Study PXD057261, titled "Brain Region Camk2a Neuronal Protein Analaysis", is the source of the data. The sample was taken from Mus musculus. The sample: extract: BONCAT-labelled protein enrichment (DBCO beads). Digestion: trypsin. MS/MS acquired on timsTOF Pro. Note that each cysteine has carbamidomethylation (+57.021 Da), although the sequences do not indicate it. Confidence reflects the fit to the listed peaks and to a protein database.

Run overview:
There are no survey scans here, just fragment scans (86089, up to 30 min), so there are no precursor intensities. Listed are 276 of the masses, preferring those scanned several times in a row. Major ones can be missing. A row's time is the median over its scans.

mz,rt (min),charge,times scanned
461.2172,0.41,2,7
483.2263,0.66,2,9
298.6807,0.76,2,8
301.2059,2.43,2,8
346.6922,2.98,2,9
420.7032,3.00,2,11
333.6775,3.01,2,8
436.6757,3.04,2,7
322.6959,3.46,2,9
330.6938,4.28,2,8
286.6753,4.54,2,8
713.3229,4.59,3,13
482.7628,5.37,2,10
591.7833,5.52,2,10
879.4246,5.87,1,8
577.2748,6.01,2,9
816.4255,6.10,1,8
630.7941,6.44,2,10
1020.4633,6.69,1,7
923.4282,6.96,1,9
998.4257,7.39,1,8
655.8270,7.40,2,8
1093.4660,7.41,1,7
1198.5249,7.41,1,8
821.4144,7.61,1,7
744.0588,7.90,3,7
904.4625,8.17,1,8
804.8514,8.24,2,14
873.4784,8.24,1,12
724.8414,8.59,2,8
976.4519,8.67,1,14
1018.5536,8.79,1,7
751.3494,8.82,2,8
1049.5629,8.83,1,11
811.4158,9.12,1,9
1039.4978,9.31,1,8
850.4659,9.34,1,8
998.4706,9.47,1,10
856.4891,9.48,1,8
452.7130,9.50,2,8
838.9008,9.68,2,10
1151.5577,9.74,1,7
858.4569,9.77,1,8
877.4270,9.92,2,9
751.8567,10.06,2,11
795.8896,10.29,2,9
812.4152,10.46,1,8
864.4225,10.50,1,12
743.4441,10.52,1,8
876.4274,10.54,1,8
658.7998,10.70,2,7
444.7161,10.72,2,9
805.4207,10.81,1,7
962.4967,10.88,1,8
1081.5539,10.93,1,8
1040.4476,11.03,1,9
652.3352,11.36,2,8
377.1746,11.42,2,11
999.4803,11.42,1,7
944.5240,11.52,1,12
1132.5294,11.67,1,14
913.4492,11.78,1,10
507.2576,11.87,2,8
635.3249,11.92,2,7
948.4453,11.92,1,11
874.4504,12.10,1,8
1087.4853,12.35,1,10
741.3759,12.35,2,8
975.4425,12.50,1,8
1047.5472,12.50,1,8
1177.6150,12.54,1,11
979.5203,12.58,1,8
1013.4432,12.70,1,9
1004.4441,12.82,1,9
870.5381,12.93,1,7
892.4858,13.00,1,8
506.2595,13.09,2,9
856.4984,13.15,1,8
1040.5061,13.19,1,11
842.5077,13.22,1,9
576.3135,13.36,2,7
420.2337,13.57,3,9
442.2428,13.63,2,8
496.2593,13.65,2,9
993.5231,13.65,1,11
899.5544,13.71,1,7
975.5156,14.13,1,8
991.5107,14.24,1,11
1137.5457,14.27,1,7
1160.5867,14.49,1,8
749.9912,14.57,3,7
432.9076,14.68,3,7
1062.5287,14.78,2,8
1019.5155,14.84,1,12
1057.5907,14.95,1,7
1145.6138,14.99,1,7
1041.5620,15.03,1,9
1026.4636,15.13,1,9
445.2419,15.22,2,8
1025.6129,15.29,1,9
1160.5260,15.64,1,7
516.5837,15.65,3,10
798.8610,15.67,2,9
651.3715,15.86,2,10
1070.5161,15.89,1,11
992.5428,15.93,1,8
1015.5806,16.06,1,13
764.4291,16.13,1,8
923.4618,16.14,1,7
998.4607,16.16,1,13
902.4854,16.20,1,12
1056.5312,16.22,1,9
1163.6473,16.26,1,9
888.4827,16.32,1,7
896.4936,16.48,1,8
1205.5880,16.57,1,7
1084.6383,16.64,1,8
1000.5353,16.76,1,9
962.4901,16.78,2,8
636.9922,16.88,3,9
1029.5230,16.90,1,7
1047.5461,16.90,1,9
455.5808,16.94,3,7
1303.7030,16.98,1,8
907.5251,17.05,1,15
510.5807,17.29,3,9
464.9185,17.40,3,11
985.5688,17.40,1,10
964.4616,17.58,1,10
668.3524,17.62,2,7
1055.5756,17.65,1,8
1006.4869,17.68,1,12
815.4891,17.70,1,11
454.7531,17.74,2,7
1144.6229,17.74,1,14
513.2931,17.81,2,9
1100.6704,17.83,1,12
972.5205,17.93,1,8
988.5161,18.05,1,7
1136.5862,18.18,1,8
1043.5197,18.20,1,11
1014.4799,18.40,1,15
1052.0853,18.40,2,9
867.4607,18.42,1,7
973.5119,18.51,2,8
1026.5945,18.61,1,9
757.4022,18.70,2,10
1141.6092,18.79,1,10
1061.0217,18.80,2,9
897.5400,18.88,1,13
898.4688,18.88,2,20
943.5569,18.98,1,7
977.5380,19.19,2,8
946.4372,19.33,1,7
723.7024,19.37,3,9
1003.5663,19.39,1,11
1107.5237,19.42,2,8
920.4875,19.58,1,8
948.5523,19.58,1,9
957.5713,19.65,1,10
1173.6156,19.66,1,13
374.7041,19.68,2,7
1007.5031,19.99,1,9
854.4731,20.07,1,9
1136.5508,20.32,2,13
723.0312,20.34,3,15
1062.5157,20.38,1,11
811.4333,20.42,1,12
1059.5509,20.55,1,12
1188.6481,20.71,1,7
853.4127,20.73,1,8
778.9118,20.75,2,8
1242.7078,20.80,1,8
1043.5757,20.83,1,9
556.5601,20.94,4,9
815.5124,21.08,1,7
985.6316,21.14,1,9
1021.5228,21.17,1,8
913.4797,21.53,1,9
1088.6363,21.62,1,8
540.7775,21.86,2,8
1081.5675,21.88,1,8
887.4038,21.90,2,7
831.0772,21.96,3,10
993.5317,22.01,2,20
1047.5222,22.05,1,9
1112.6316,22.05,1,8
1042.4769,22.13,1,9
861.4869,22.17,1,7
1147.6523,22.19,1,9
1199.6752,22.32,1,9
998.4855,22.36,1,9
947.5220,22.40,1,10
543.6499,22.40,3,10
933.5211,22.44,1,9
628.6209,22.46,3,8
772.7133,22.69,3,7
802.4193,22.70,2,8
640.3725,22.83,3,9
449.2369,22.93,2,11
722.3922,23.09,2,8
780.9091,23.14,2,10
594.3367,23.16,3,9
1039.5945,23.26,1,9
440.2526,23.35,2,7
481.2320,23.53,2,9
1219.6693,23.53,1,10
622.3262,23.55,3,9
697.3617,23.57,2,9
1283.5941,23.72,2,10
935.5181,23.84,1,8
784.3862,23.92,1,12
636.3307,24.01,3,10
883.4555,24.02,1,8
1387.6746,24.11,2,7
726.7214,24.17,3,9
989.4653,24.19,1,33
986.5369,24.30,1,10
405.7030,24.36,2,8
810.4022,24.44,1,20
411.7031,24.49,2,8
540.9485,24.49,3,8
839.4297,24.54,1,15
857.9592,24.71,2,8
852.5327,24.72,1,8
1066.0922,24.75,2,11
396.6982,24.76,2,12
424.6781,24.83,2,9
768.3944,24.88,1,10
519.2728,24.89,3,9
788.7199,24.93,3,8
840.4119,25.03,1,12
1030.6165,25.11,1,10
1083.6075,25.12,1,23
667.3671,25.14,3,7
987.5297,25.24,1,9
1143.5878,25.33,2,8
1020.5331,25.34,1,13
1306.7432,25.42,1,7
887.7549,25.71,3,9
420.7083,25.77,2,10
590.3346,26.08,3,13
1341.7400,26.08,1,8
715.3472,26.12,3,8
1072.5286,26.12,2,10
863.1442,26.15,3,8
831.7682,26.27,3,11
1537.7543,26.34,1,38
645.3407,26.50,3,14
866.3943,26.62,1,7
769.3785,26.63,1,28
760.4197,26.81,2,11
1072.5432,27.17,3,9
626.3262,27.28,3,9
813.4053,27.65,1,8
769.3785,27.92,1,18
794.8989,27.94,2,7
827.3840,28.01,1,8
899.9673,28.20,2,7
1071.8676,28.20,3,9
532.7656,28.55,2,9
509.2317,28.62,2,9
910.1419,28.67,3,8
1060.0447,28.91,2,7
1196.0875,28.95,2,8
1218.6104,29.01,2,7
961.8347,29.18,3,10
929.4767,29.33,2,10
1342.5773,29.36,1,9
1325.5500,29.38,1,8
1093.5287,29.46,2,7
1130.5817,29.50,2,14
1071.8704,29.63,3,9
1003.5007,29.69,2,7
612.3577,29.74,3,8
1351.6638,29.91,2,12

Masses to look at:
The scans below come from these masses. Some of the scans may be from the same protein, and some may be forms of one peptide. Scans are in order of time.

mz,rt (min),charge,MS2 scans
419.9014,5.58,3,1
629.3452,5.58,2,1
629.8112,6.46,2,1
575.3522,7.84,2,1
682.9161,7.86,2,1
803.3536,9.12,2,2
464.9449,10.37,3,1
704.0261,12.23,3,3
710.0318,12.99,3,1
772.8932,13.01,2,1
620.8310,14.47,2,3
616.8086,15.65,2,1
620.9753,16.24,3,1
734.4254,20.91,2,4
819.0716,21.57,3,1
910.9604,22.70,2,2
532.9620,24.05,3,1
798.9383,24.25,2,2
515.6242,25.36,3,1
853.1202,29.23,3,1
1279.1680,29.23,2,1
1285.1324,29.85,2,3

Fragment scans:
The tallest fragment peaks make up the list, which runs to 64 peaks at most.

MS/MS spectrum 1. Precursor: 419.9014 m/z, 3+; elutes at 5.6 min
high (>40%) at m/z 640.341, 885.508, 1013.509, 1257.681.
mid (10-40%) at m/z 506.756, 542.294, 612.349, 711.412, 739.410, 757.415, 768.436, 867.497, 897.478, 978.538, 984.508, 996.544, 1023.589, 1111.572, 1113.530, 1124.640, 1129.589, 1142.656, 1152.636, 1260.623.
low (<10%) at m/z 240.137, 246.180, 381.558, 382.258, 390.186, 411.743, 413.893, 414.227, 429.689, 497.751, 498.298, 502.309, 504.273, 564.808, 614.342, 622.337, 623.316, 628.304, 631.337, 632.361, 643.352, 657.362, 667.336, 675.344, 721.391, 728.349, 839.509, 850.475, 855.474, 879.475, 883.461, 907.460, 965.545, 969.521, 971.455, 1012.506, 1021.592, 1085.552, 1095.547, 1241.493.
Putative peptide: DEKPRKEEVK 99%
Fragment ions: 246.180 is y2, 381.558 is y9³⁺, 382.258 is int. KPR, 413.893 is precursor-H2O³⁺, 414.227 is precursor-NH3³⁺, 497.751 is b8-H2O²⁺, 498.298 is y8-H2O²⁺, 506.756 is b8²⁺, 632.361 is y5, 640.341 is int. PRKEE, 739.410 is int. PRKEEV, 867.497 is y7-H2O, 883.461 is b7, 885.508 is y7, 984.508 is a8, 1012.506 is b8, 1111.572 is b9, 1124.640 is y9-H2O, 1142.656 is y9, 1257.681 is precursor

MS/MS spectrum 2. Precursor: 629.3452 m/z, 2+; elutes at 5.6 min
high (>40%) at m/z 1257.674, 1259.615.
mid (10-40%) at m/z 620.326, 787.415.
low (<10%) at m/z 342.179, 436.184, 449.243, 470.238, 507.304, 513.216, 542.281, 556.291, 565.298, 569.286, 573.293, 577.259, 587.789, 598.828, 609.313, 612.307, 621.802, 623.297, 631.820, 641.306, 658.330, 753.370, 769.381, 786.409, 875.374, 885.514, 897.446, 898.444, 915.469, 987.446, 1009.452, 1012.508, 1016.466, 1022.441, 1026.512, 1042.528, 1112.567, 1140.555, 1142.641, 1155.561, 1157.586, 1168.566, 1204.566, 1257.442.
Same neutral mass as scan 1, in a different charge state and at about the same time. The peaks in common include that scan's b8, y7 and y9.
Putative peptide: DEKPRKEEVK 90%
Fragment ions: 507.304 is y8²⁺, 556.291 is b9²⁺, 620.326 is precursor-H2O²⁺, 885.514 is y7, 1012.508 is b8, 1142.641 is y9, 1257.674 is precursor

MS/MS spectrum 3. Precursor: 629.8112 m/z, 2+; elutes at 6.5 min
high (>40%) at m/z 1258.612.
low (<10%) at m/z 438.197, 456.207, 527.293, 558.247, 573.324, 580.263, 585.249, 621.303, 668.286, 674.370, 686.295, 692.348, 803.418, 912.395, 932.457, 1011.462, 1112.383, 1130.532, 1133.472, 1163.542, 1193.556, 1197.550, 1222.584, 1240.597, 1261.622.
Putative peptide: [Glu->pyro-Glu]-ESKEETPEVTK 60%
Fragment ions: 438.197 is b4-H2O, 456.207 is b4, 573.324 is y5, 585.249 is b5, 621.303 is precursor-NH3²⁺, 668.286 is b6-H2O, 674.370 is y6, 686.295 is b6, 803.418 is y7, 912.395 is b8, 932.457 is y8, 1011.462 is b9, 1258.612 is precursor

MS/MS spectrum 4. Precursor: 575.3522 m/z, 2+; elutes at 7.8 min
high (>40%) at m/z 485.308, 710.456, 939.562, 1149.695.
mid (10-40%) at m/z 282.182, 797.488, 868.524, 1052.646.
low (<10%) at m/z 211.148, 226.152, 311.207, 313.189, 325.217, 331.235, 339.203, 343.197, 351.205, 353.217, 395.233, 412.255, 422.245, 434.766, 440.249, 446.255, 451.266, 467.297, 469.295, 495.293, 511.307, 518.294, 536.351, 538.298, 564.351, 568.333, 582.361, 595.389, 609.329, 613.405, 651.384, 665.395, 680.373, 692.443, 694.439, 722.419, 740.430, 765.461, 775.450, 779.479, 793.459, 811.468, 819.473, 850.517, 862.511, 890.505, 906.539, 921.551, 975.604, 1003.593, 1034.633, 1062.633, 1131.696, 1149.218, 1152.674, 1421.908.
Putative peptide: PLAASPKPGALK 99%
Fragment ions: 282.182 is b3, 313.189 is int. SPK, 331.235 is y3, 339.203 is int. PGAL, 343.197 is int. LAAS, 353.217 is b4, 412.255 is a5, 434.766 is y9²⁺, 440.249 is b5, 451.266 is int. PKPGA, 485.308 is y5, 564.351 is int. PKPGAL, 613.405 is y6, 665.395 is b7, 710.456 is y7, 779.479 is y8-H2O, 797.488 is y8, 819.473 is b9, 850.517 is y9-H2O, 862.511 is a10, 868.524 is y9, 890.505 is b10, 921.551 is y10-H2O, 939.562 is y10, 975.604 is a11, 1003.593 is b11, 1034.633 is y11-H2O, 1052.646 is y11, 1149.695 is precursor

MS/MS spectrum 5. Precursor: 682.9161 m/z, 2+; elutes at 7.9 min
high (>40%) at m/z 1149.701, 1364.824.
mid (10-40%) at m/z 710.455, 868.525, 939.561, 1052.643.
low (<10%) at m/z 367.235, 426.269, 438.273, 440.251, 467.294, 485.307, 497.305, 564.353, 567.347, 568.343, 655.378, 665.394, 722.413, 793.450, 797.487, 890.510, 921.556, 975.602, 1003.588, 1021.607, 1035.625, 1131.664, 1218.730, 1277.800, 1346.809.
Relative to scan 4, this peptide measures about 215.13 Da heavier. Shared peaks include scan 4's y5, y7, y8, y9, y10 and y11. Moved by the same mass: that scan's b3 to 497.305 (b5 here), b4 to 568.343 (b6 here), b5 to 655.378 (b7 here), b11 to 1218.730 (b13 here).
Putative peptide: SKPLAASPKPGALK 99%
Fragment ions: 426.269 is b4, 440.251 is int. PLAAS, 485.307 is y5, 497.305 is b5, 564.353 is int. PKPGAL, 568.343 is b6, 655.378 is b7, 710.455 is y7, 797.487 is y8, 868.525 is y9, 921.556 is y10-H2O, 939.561 is y10, 1035.625 is y11-NH3, 1052.643 is y11, 1149.701 is y12, 1218.730 is b13, 1277.800 is y13, 1364.824 is precursor

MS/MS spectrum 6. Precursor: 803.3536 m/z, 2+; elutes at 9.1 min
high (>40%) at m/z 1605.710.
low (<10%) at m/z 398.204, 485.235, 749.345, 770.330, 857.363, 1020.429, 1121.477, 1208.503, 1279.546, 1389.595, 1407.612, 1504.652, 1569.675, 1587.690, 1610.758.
Putative peptide: TPQASTYSYETSDR 99%
Fragment ions: 398.204 is b4, 485.235 is b5, 749.345 is b7, 770.330 is y6, 857.363 is y7, 1020.429 is y8, 1121.477 is y9, 1208.503 is y10, 1279.546 is y11, 1389.595 is y12-H2O, 1407.612 is y12, 1504.652 is y13, 1605.710 is precursor

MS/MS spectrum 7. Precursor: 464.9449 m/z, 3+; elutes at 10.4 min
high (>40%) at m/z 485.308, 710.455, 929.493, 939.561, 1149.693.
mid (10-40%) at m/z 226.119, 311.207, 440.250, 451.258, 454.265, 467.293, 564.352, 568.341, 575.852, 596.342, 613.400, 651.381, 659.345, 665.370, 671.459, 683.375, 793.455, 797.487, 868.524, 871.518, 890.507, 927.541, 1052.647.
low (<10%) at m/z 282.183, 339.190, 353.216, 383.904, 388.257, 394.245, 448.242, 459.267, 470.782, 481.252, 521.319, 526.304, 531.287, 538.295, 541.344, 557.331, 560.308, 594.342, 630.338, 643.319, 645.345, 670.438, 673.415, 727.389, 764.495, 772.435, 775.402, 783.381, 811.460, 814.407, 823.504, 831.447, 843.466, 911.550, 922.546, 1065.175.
Against scan 5, the neutral mass is about 28.00 Da heavier. Shared peaks include that scan's y5, y7, y8, y9, y10, y11 and y12. Shifted by that mass: that scan's b4 to 454.265, b6 to 596.342, b7 to 683.375.
Putative peptide: [Formyl]-SKPLAASPKPGALK 85%
Fragment ions: 226.119 is b2-H2O, 282.183 is int. PLA, 353.216 is int. PLAA, 383.904 is y12³⁺, 388.257 is y4, 440.250 is int. PLAAS, 454.265 is b4, 459.267 is precursor-NH3³⁺, 485.308 is y5, 564.352 is int. PKPGAL, 568.341 is a6, 596.342 is b6, 613.400 is y6, 683.375 is b7, 710.455 is y7, 797.487 is y8, 868.524 is y9, 890.507 is b9-H2O, 939.561 is y10, 1052.647 is y11, 1149.693 is y12

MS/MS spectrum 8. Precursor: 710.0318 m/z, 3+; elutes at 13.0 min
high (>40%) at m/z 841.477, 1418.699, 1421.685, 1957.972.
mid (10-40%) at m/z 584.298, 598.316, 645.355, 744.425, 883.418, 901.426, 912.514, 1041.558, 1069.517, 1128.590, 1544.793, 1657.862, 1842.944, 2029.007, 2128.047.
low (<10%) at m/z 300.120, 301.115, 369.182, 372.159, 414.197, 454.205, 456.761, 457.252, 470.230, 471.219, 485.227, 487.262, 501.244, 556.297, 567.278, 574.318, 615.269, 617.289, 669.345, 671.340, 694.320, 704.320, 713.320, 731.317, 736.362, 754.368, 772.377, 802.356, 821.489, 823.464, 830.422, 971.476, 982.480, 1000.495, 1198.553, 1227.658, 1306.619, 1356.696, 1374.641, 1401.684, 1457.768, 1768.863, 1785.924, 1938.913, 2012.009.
Putative peptide: VADGQISTEVSEAPVASDKPK 99%
Fragment ions: 301.115 is int. DGQ, 414.197 is int. DGQI, 456.761 is y9²⁺, 471.219 is b5, 567.278 is b6-NH3, 574.318 is y5, 584.298 is b6, 598.316 is int. PVASDK, 645.355 is y6, 671.340 is b7, 744.425 is y7, 754.368 is b8-H2O, 772.377 is b8, 823.464 is y8-H2O, 841.477 is y8, 883.418 is b9-H2O, 901.426 is b9, 912.514 is y9, 982.480 is b10-H2O, 1000.495 is b10, 1041.558 is y10, 1069.517 is b11-H2O, 1128.590 is y11, 1198.553 is b12-H2O, 1227.658 is y12, 1356.696 is y13, 1544.793 is y15, 1657.862 is y16, 1785.924 is y17, 1842.944 is y18, 1957.972 is y19, 2029.007 is y20

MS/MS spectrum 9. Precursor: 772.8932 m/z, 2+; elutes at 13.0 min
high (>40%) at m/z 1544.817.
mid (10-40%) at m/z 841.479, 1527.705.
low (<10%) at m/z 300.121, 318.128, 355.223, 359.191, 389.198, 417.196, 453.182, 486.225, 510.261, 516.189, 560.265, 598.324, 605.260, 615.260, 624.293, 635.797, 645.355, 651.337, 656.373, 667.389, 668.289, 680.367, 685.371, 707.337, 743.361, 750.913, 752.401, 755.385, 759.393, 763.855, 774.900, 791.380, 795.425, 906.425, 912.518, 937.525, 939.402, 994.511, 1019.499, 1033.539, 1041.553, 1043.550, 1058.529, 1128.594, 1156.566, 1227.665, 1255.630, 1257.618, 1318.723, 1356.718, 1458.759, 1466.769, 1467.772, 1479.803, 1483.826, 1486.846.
Relative to scan 8, the neutral mass is about 583.30 Da lighter. The peaks in common include that scan's y6, y8, y9, y10, y11, y12 and y13. Shifted by that mass: that scan's b9 to 318.128 (b3 here), b10 to 417.196 (b4 here).
Putative peptide: STEVSEAPVASDKPK 99%
Fragment ions: 300.121 is b3-H2O, 318.128 is b3, 417.196 is b4, 486.225 is b5-H2O, 598.324 is int. PVASDK, 615.260 is b6-H2O, 645.355 is y6, 841.479 is y8, 912.518 is y9, 1041.553 is y10, 1128.594 is y11, 1227.665 is y12, 1356.718 is y13

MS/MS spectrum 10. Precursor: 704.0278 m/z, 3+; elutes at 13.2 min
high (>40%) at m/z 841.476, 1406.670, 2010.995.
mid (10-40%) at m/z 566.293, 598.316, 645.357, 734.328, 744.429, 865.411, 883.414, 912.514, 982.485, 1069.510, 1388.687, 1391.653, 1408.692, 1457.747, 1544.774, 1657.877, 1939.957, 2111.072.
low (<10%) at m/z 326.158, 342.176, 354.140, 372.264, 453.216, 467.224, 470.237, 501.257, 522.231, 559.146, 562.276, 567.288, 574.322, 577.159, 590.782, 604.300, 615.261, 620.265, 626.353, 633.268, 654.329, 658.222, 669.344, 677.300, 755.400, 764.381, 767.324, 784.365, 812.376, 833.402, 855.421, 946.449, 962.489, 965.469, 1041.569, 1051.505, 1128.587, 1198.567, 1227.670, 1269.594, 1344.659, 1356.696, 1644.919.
Relative to scan 8, this peptide measures about 18.01 Da lighter. Recurring here: scan 8's y8, y9, y10, y11, y12, y13, y15 and y16. Moved by the same mass: scan 8's b5 to 453.216, b6 to 566.293, b9 to 883.414, b10 to 982.485, y19 to 1939.957.
Putative peptide: VAD[Dehydrated]GQISTEVSEAPVASDKPK 85%
Fragment ions: 354.140 is int. AD[Dehydrated]GQ, 372.264 is y3, 453.216 is b5, 566.293 is b6, 574.322 is y5, 598.316 is int. PVASDK, 645.357 is y6, 744.429 is y7, 764.381 is y15-NH3²⁺, 841.476 is y8, 855.421 is a9, 865.411 is b9-H2O, 883.414 is b9, 912.514 is y9, 965.469 is b10-NH3, 982.485 is b10, 1041.569 is y10, 1051.505 is b11-H2O, 1069.510 is b11, 1128.587 is y11, 1198.567 is b12, 1227.670 is y12, 1269.594 is b13, 1356.696 is y13, 1457.747 is y14, 1544.774 is y15, 1657.877 is y16, 1939.957 is y19, 2010.995 is y20

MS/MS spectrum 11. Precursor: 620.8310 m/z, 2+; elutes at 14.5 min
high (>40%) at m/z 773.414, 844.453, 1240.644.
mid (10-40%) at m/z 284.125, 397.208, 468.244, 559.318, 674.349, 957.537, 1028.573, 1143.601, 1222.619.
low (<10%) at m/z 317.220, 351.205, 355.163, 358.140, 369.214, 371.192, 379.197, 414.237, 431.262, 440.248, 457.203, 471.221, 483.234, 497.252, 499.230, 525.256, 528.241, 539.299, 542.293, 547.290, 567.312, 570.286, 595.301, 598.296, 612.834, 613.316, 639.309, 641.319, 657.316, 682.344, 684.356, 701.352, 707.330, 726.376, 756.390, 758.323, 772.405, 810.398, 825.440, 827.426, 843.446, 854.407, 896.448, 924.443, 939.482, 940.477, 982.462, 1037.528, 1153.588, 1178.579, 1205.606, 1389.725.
Putative peptide: PDALAVDQNLGK 99%
Fragment ions: 284.125 is b3, 317.220 is y3, 369.214 is a4, 371.192 is int. DALA, 379.197 is b4-H2O, 397.208 is b4, 414.237 is y4-NH3, 431.262 is y4, 440.248 is a5, 457.203 is int. VDQN, 468.244 is b5, 471.221 is int. DQNL, 542.293 is y5-NH3, 559.318 is y5, 567.312 is b6, 657.316 is y6-NH3, 674.349 is y6, 682.344 is b7, 756.390 is y7-NH3, 773.414 is y7, 810.398 is b8, 827.426 is y8-NH3, 844.453 is y8, 896.448 is a9, 924.443 is b9, 957.537 is y9, 1028.573 is y10, 1037.528 is b10, 1143.601 is y11

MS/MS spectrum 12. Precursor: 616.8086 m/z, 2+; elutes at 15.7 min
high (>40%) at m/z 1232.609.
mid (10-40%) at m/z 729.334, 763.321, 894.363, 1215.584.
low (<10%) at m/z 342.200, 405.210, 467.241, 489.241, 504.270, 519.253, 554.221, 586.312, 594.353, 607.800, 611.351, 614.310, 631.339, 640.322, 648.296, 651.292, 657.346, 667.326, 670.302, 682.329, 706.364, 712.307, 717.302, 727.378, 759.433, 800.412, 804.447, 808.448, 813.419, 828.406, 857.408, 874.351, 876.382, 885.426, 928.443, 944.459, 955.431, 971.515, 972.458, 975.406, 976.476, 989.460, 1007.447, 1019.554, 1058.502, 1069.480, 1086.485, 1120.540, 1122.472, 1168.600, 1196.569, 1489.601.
Putative peptide: RFYFDVGSNK 99%
Fragment ions: 405.210 is y4, 467.241 is b3, 586.312 is a4, 607.800 is precursor-H2O²⁺, 614.310 is b4, 712.307 is b5-NH3, 729.334 is b5, 800.412 is a6, 828.406 is b6, 885.426 is b7, 944.459 is a8, 955.431 is b8-NH3, 972.458 is b8, 1058.502 is y9-H2O, 1069.480 is b9-NH3, 1232.609 is precursor

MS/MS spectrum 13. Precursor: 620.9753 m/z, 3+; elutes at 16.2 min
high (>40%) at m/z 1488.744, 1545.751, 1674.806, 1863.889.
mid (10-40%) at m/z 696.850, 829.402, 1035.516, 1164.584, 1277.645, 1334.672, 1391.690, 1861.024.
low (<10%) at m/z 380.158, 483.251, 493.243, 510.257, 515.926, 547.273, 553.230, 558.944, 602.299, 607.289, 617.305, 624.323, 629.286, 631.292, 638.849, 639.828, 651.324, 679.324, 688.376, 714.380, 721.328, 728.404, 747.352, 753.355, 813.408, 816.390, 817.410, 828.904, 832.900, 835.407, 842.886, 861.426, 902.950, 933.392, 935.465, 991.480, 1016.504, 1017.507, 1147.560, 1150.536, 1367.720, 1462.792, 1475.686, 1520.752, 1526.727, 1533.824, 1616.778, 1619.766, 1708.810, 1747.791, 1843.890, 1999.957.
Putative peptide: SVEGPGGLEPSLDEYRR 99%
Fragment ions: 515.926 is y14³⁺, 558.944 is y15³⁺, 721.328 is y5-NH3, 828.904 is y15-H2O²⁺, 829.402 is y15-NH3²⁺, 1017.507 is y8-H2O, 1035.516 is y8, 1277.645 is y10, 1334.672 is y11, 1391.690 is y12, 1488.744 is y13, 1545.751 is y14, 1674.806 is y15

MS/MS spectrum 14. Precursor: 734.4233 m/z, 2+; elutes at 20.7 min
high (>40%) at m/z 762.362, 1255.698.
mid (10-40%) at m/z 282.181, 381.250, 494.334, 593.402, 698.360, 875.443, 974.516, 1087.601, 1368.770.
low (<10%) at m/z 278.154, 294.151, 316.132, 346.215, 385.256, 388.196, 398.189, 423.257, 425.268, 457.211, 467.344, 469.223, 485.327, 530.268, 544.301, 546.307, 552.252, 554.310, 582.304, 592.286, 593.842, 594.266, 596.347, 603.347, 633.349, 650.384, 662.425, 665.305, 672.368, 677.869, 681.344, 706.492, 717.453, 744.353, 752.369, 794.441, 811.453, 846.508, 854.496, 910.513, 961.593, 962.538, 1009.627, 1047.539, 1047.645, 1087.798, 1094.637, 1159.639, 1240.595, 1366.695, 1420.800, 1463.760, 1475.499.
Putative peptide: VLPALVIPAHYM[Oxidation]K 99%
Fragment ions: 282.181 is int. LPA, 294.151 is y2, 381.250 is b4, 457.211 is y3, 469.223 is int. PAHY, 494.334 is b5, 544.301 is y9²⁺, 593.402 is b6, 594.266 is y4, 665.305 is y5, 698.360 is y6-CH4SO, 706.492 is b7, 762.362 is y6, 875.443 is y7, 910.513 is y8-CH4SO, 974.516 is y8, 1087.601 is y9, 1094.637 is y10-CH4SO, 1255.698 is y11, 1368.770 is y12

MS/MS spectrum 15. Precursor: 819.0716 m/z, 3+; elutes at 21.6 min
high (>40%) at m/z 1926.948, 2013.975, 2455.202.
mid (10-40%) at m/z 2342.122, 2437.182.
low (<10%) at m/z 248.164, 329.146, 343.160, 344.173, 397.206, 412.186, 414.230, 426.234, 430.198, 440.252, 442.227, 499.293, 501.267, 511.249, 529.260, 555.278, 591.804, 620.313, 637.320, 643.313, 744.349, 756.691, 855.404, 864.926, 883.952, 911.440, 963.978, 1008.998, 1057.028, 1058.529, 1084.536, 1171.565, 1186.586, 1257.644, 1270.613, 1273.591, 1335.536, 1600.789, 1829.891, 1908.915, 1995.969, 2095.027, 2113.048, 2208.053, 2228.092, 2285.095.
Putative peptide: LGGDVSPTQIDVSQFGSFKEDTK 99%
Fragment ions: 248.164 is y2, 329.146 is int. GGDV, 343.160 is b4, 440.252 is int. PTQI, 442.227 is b5, 501.267 is a6, 511.249 is b6-H2O, 529.260 is b6, 555.278 is int. PTQID, 620.313 is y5, 744.349 is y13²⁺, 855.404 is b9, 864.926 is y15²⁺, 911.440 is y8, 963.978 is y17²⁺, 1057.028 is y19²⁺, 1058.529 is y9, 1171.565 is y22²⁺, 1186.586 is y10, 1273.591 is y11, 1600.789 is y14, 1829.891 is y16, 1908.915 is y17-H2O, 1926.948 is y17, 1995.969 is y18-H2O, 2013.975 is y18, 2095.027 is y19-H2O, 2113.048 is y19, 2208.053 is b21, 2228.092 is y20, 2285.095 is y21, 2342.122 is y22, 2455.202 is precursor

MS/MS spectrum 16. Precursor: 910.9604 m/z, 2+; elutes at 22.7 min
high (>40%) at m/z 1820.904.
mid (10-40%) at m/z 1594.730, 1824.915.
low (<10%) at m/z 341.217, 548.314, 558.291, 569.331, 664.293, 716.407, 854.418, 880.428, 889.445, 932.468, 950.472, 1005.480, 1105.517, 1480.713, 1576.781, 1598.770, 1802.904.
Putative peptide: LINIDFTDPDESKWK 99%
Fragment ions: 341.217 is b3, 548.314 is y4, 569.331 is b5, 716.407 is b6, 854.418 is y14²⁺, 889.445 is y7, 932.468 is b8, 1105.517 is y9, 1480.713 is y12, 1594.730 is y13, 1820.904 is precursor

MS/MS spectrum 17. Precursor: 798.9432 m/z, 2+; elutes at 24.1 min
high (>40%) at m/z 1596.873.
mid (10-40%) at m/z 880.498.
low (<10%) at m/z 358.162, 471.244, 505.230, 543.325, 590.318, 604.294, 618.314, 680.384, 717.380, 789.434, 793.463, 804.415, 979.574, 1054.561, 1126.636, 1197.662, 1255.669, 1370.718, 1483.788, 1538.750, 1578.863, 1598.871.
Putative peptide: LLDEFVSLHGPTLR 99%
Fragment ions: 358.162 is int. LDE, 471.244 is b4, 505.230 is int. LDEF, 543.325 is y5, 590.318 is a5, 618.314 is b5, 680.384 is y6, 717.380 is b6, 793.463 is y7, 804.415 is b7, 880.498 is y8, 979.574 is y9, 1054.561 is b9, 1126.636 is y10, 1255.669 is y11, 1370.718 is y12, 1483.788 is y13, 1596.873 is precursor

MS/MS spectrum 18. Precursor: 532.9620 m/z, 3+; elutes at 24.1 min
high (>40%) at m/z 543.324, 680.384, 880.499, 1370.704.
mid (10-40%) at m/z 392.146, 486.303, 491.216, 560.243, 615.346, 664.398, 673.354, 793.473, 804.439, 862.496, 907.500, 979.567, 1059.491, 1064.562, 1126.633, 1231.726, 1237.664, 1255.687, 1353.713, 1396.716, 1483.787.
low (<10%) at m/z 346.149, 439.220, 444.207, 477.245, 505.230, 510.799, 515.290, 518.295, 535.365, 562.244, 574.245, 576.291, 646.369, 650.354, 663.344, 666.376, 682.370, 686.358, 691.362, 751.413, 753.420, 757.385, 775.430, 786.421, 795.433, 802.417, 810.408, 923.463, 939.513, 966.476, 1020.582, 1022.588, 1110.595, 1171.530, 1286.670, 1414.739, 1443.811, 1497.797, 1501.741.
Same neutral mass as scan 17, at another charge and at about the same time. Recurring here: that scan's y6, y7, y8, y9, y10, y11, y12 and y13.
Putative peptide: LLDEFVSLHGPTLR 99%
Fragment ions: 392.146 is int. DEF, 486.303 is y4, 491.216 is int. DEFV, 505.230 is int. LDEF, 543.324 is y5, 680.384 is y6, 793.473 is y7, 862.496 is y8-H2O, 880.499 is y8, 979.567 is y9, 1126.633 is y10, 1237.664 is y11-H2O, 1255.687 is y11, 1370.704 is y12, 1483.787 is y13

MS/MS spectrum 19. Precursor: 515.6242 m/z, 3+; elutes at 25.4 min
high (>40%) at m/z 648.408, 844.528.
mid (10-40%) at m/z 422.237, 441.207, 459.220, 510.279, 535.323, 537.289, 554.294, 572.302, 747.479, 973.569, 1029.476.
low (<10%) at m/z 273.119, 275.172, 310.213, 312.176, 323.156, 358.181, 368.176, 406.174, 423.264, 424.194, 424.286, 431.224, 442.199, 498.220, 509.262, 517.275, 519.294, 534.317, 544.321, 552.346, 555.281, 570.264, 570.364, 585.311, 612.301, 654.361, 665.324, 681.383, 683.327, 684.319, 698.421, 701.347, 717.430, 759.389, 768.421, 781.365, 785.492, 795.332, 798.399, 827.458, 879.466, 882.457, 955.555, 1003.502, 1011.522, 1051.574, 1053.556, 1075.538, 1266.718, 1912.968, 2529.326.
Putative peptide: SVGNTIEPVILFQK 99%
Fragment ions: 273.119 is int. GNT, 275.172 is y2, 310.213 is int. PVI, 422.237 is y3, 431.224 is a5, 441.207 is b5-H2O, 459.220 is b5, 535.323 is y4, 554.294 is b6-H2O, 555.281 is b6-NH3, 570.364 is int. PVILF, 572.302 is b6, 648.408 is y5, 684.319 is b7-NH3, 698.421 is int. PVILFQ, 701.347 is b7, 747.479 is y6, 781.365 is b8-NH3, 798.399 is b8, 844.528 is y7, 955.555 is y8-H2O, 973.569 is y8

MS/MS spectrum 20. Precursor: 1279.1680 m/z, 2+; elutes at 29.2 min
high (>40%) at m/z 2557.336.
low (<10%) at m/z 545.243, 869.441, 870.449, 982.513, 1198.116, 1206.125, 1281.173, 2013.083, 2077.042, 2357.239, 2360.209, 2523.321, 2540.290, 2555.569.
Putative peptide: LSQESPQVLLNQFPCENLLTVK 60%
Fragment ions: 869.441 is b8, 982.513 is b9, 2013.083 is y17, 2357.239 is y20, 2557.336 is precursor

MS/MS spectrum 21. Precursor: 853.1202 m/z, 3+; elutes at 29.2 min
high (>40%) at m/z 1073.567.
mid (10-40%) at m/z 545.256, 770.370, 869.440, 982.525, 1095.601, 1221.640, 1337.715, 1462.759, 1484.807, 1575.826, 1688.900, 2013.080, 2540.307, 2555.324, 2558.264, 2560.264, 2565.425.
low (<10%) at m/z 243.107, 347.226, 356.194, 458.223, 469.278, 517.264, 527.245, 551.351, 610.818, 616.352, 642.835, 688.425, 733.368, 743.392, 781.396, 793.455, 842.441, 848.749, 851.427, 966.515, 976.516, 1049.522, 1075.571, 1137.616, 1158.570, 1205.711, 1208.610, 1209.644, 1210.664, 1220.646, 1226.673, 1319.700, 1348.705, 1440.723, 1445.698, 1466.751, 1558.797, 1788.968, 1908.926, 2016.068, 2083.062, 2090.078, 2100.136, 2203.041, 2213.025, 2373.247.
Putative peptide: LSQESPQVLLNQFPCENLLTVK 99%
Fragment ions: 243.107 is int. NQ, 347.226 is y3, 356.194 is int. LNQ, 458.223 is b4, 469.278 is int. LLNQ, 517.264 is a5, 527.245 is b5-H2O, 545.256 is b5, 610.818 is y10²⁺, 770.370 is b7, 851.427 is b8-H2O, 869.440 is b8, 976.516 is y8, 982.525 is b9, 1073.567 is y9, 1095.601 is b10, 1209.644 is b11, 1220.646 is y10, 1221.640 is y10 iso1, 1319.700 is b12-H2O, 1337.715 is b12, 1348.705 is y11, 1445.698 is y12-NH3, 1462.759 is y12, 1466.751 is b13-H2O, 1558.797 is y13-NH3, 1575.826 is y13, 1688.900 is y14, 2013.080 is y17, 2083.062 is y18-NH3, 2100.136 is y18

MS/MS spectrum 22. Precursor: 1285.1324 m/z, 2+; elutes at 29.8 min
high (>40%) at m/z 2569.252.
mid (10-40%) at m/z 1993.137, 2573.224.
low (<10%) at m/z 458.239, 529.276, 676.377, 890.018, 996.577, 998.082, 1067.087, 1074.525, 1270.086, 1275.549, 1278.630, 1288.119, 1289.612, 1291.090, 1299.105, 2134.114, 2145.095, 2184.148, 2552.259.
Putative peptide: TGLCSPEDNSLTPLLDEVVAPEGR 60%
Fragment ions: 458.239 is y4, 529.276 is y5, 1275.549 is b12, 2569.252 is precursor

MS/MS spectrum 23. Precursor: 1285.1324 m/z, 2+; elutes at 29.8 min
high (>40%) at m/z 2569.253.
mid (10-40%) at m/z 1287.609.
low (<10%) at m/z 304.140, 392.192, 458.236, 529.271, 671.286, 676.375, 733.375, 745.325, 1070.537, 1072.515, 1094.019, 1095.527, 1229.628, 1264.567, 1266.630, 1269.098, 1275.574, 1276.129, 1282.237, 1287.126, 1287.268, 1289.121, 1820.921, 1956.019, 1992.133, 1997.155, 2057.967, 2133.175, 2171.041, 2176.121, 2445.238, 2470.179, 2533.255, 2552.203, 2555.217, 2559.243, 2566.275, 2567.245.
Putative peptide: TGLCSPEDNSLTPLLDEVVAPEGR 60%
Fragment ions: 458.236 is y4, 529.271 is y5, 745.325 is b7, 1275.574 is b12, 1276.129 is precursor-H2O²⁺, 2569.253 is precursor

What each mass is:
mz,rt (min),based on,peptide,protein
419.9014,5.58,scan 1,DEKPRKEEVK,Map1b
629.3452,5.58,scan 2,DEKPRKEEVK,Map1b
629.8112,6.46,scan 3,[Glu->pyro-Glu]-ESKEETPEVTK (uncertain),"Map1b, if the peptide is right"
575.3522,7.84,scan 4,PLAASPKPGALK,Map1b
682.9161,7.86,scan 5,SKPLAASPKPGALK,Map1b
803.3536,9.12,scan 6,TPQASTYSYETSDR,Map1b
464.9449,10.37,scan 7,[Formyl]-SKPLAASPKPGALK,Map1b
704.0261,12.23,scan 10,VAD[Dehydrated]GQISTEVSEAPVASDKPK,Slc6a1
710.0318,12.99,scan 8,VADGQISTEVSEAPVASDKPK,Slc6a1
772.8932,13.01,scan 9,STEVSEAPVASDKPK,Slc6a1
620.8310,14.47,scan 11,PDALAVDQNLGK,Map1b
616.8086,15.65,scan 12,RFYFDVGSNK,Purg
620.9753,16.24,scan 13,SVEGPGGLEPSLDEYRR,Fam171a2
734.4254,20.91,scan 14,VLPALVIPAHYM[Oxidation]K,a variant or close relative of Fam171a2
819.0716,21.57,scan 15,LGGDVSPTQIDVSQFGSFKEDTK,Map1b
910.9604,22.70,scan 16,LINIDFTDPDESKWK,Prep
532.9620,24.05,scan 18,LLDEFVSLHGPTLR,Ttll12
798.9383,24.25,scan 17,LLDEFVSLHGPTLR,Ttll12
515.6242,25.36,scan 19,SVGNTIEPVILFQK,Map1b
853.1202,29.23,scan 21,LSQESPQVLLNQFPCENLLTVK,Ttll12
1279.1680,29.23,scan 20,LSQESPQVLLNQFPCENLLTVK (uncertain),"Ttll12, if the peptide is right"
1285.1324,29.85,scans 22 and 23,TGLCSPEDNSLTPLLDEVVAPEGR (uncertain),"Fam171a2, if the peptide is right"

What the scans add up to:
- Scans 1, 2, 4, 5, 6, 7, 11, 15 and 19: 7 peptides of Microtubule-associated protein 1B (Map1b, P14873). These scans cover residues 401-414, 670-679, 1492-1514, 2047-2060, 2218-2229 and 2261-2274 of its 2464 residues. Scan 3 may belong here too.
- Scans 8, 9 and 10: 2 peptides of Sodium- and chloride-dependent GABA transporter 1 (Slc6a1, P31648). These scans cover residues 8-28 of its 599 residues.
- Scans 13 and 14: 2 peptides of Protein FAM171A2 (Fam171a2, A2A699) or of its close relatives. Scans 22 and 23 may belong here too.
- Scans 17, 18 and 21: 2 peptides of Tubulin--tyrosine ligase-like protein 12 (Ttll12, Q3UDE2). These scans cover residues 22-35 and 342-363 of its 639 residues. Scan 20 may belong here too.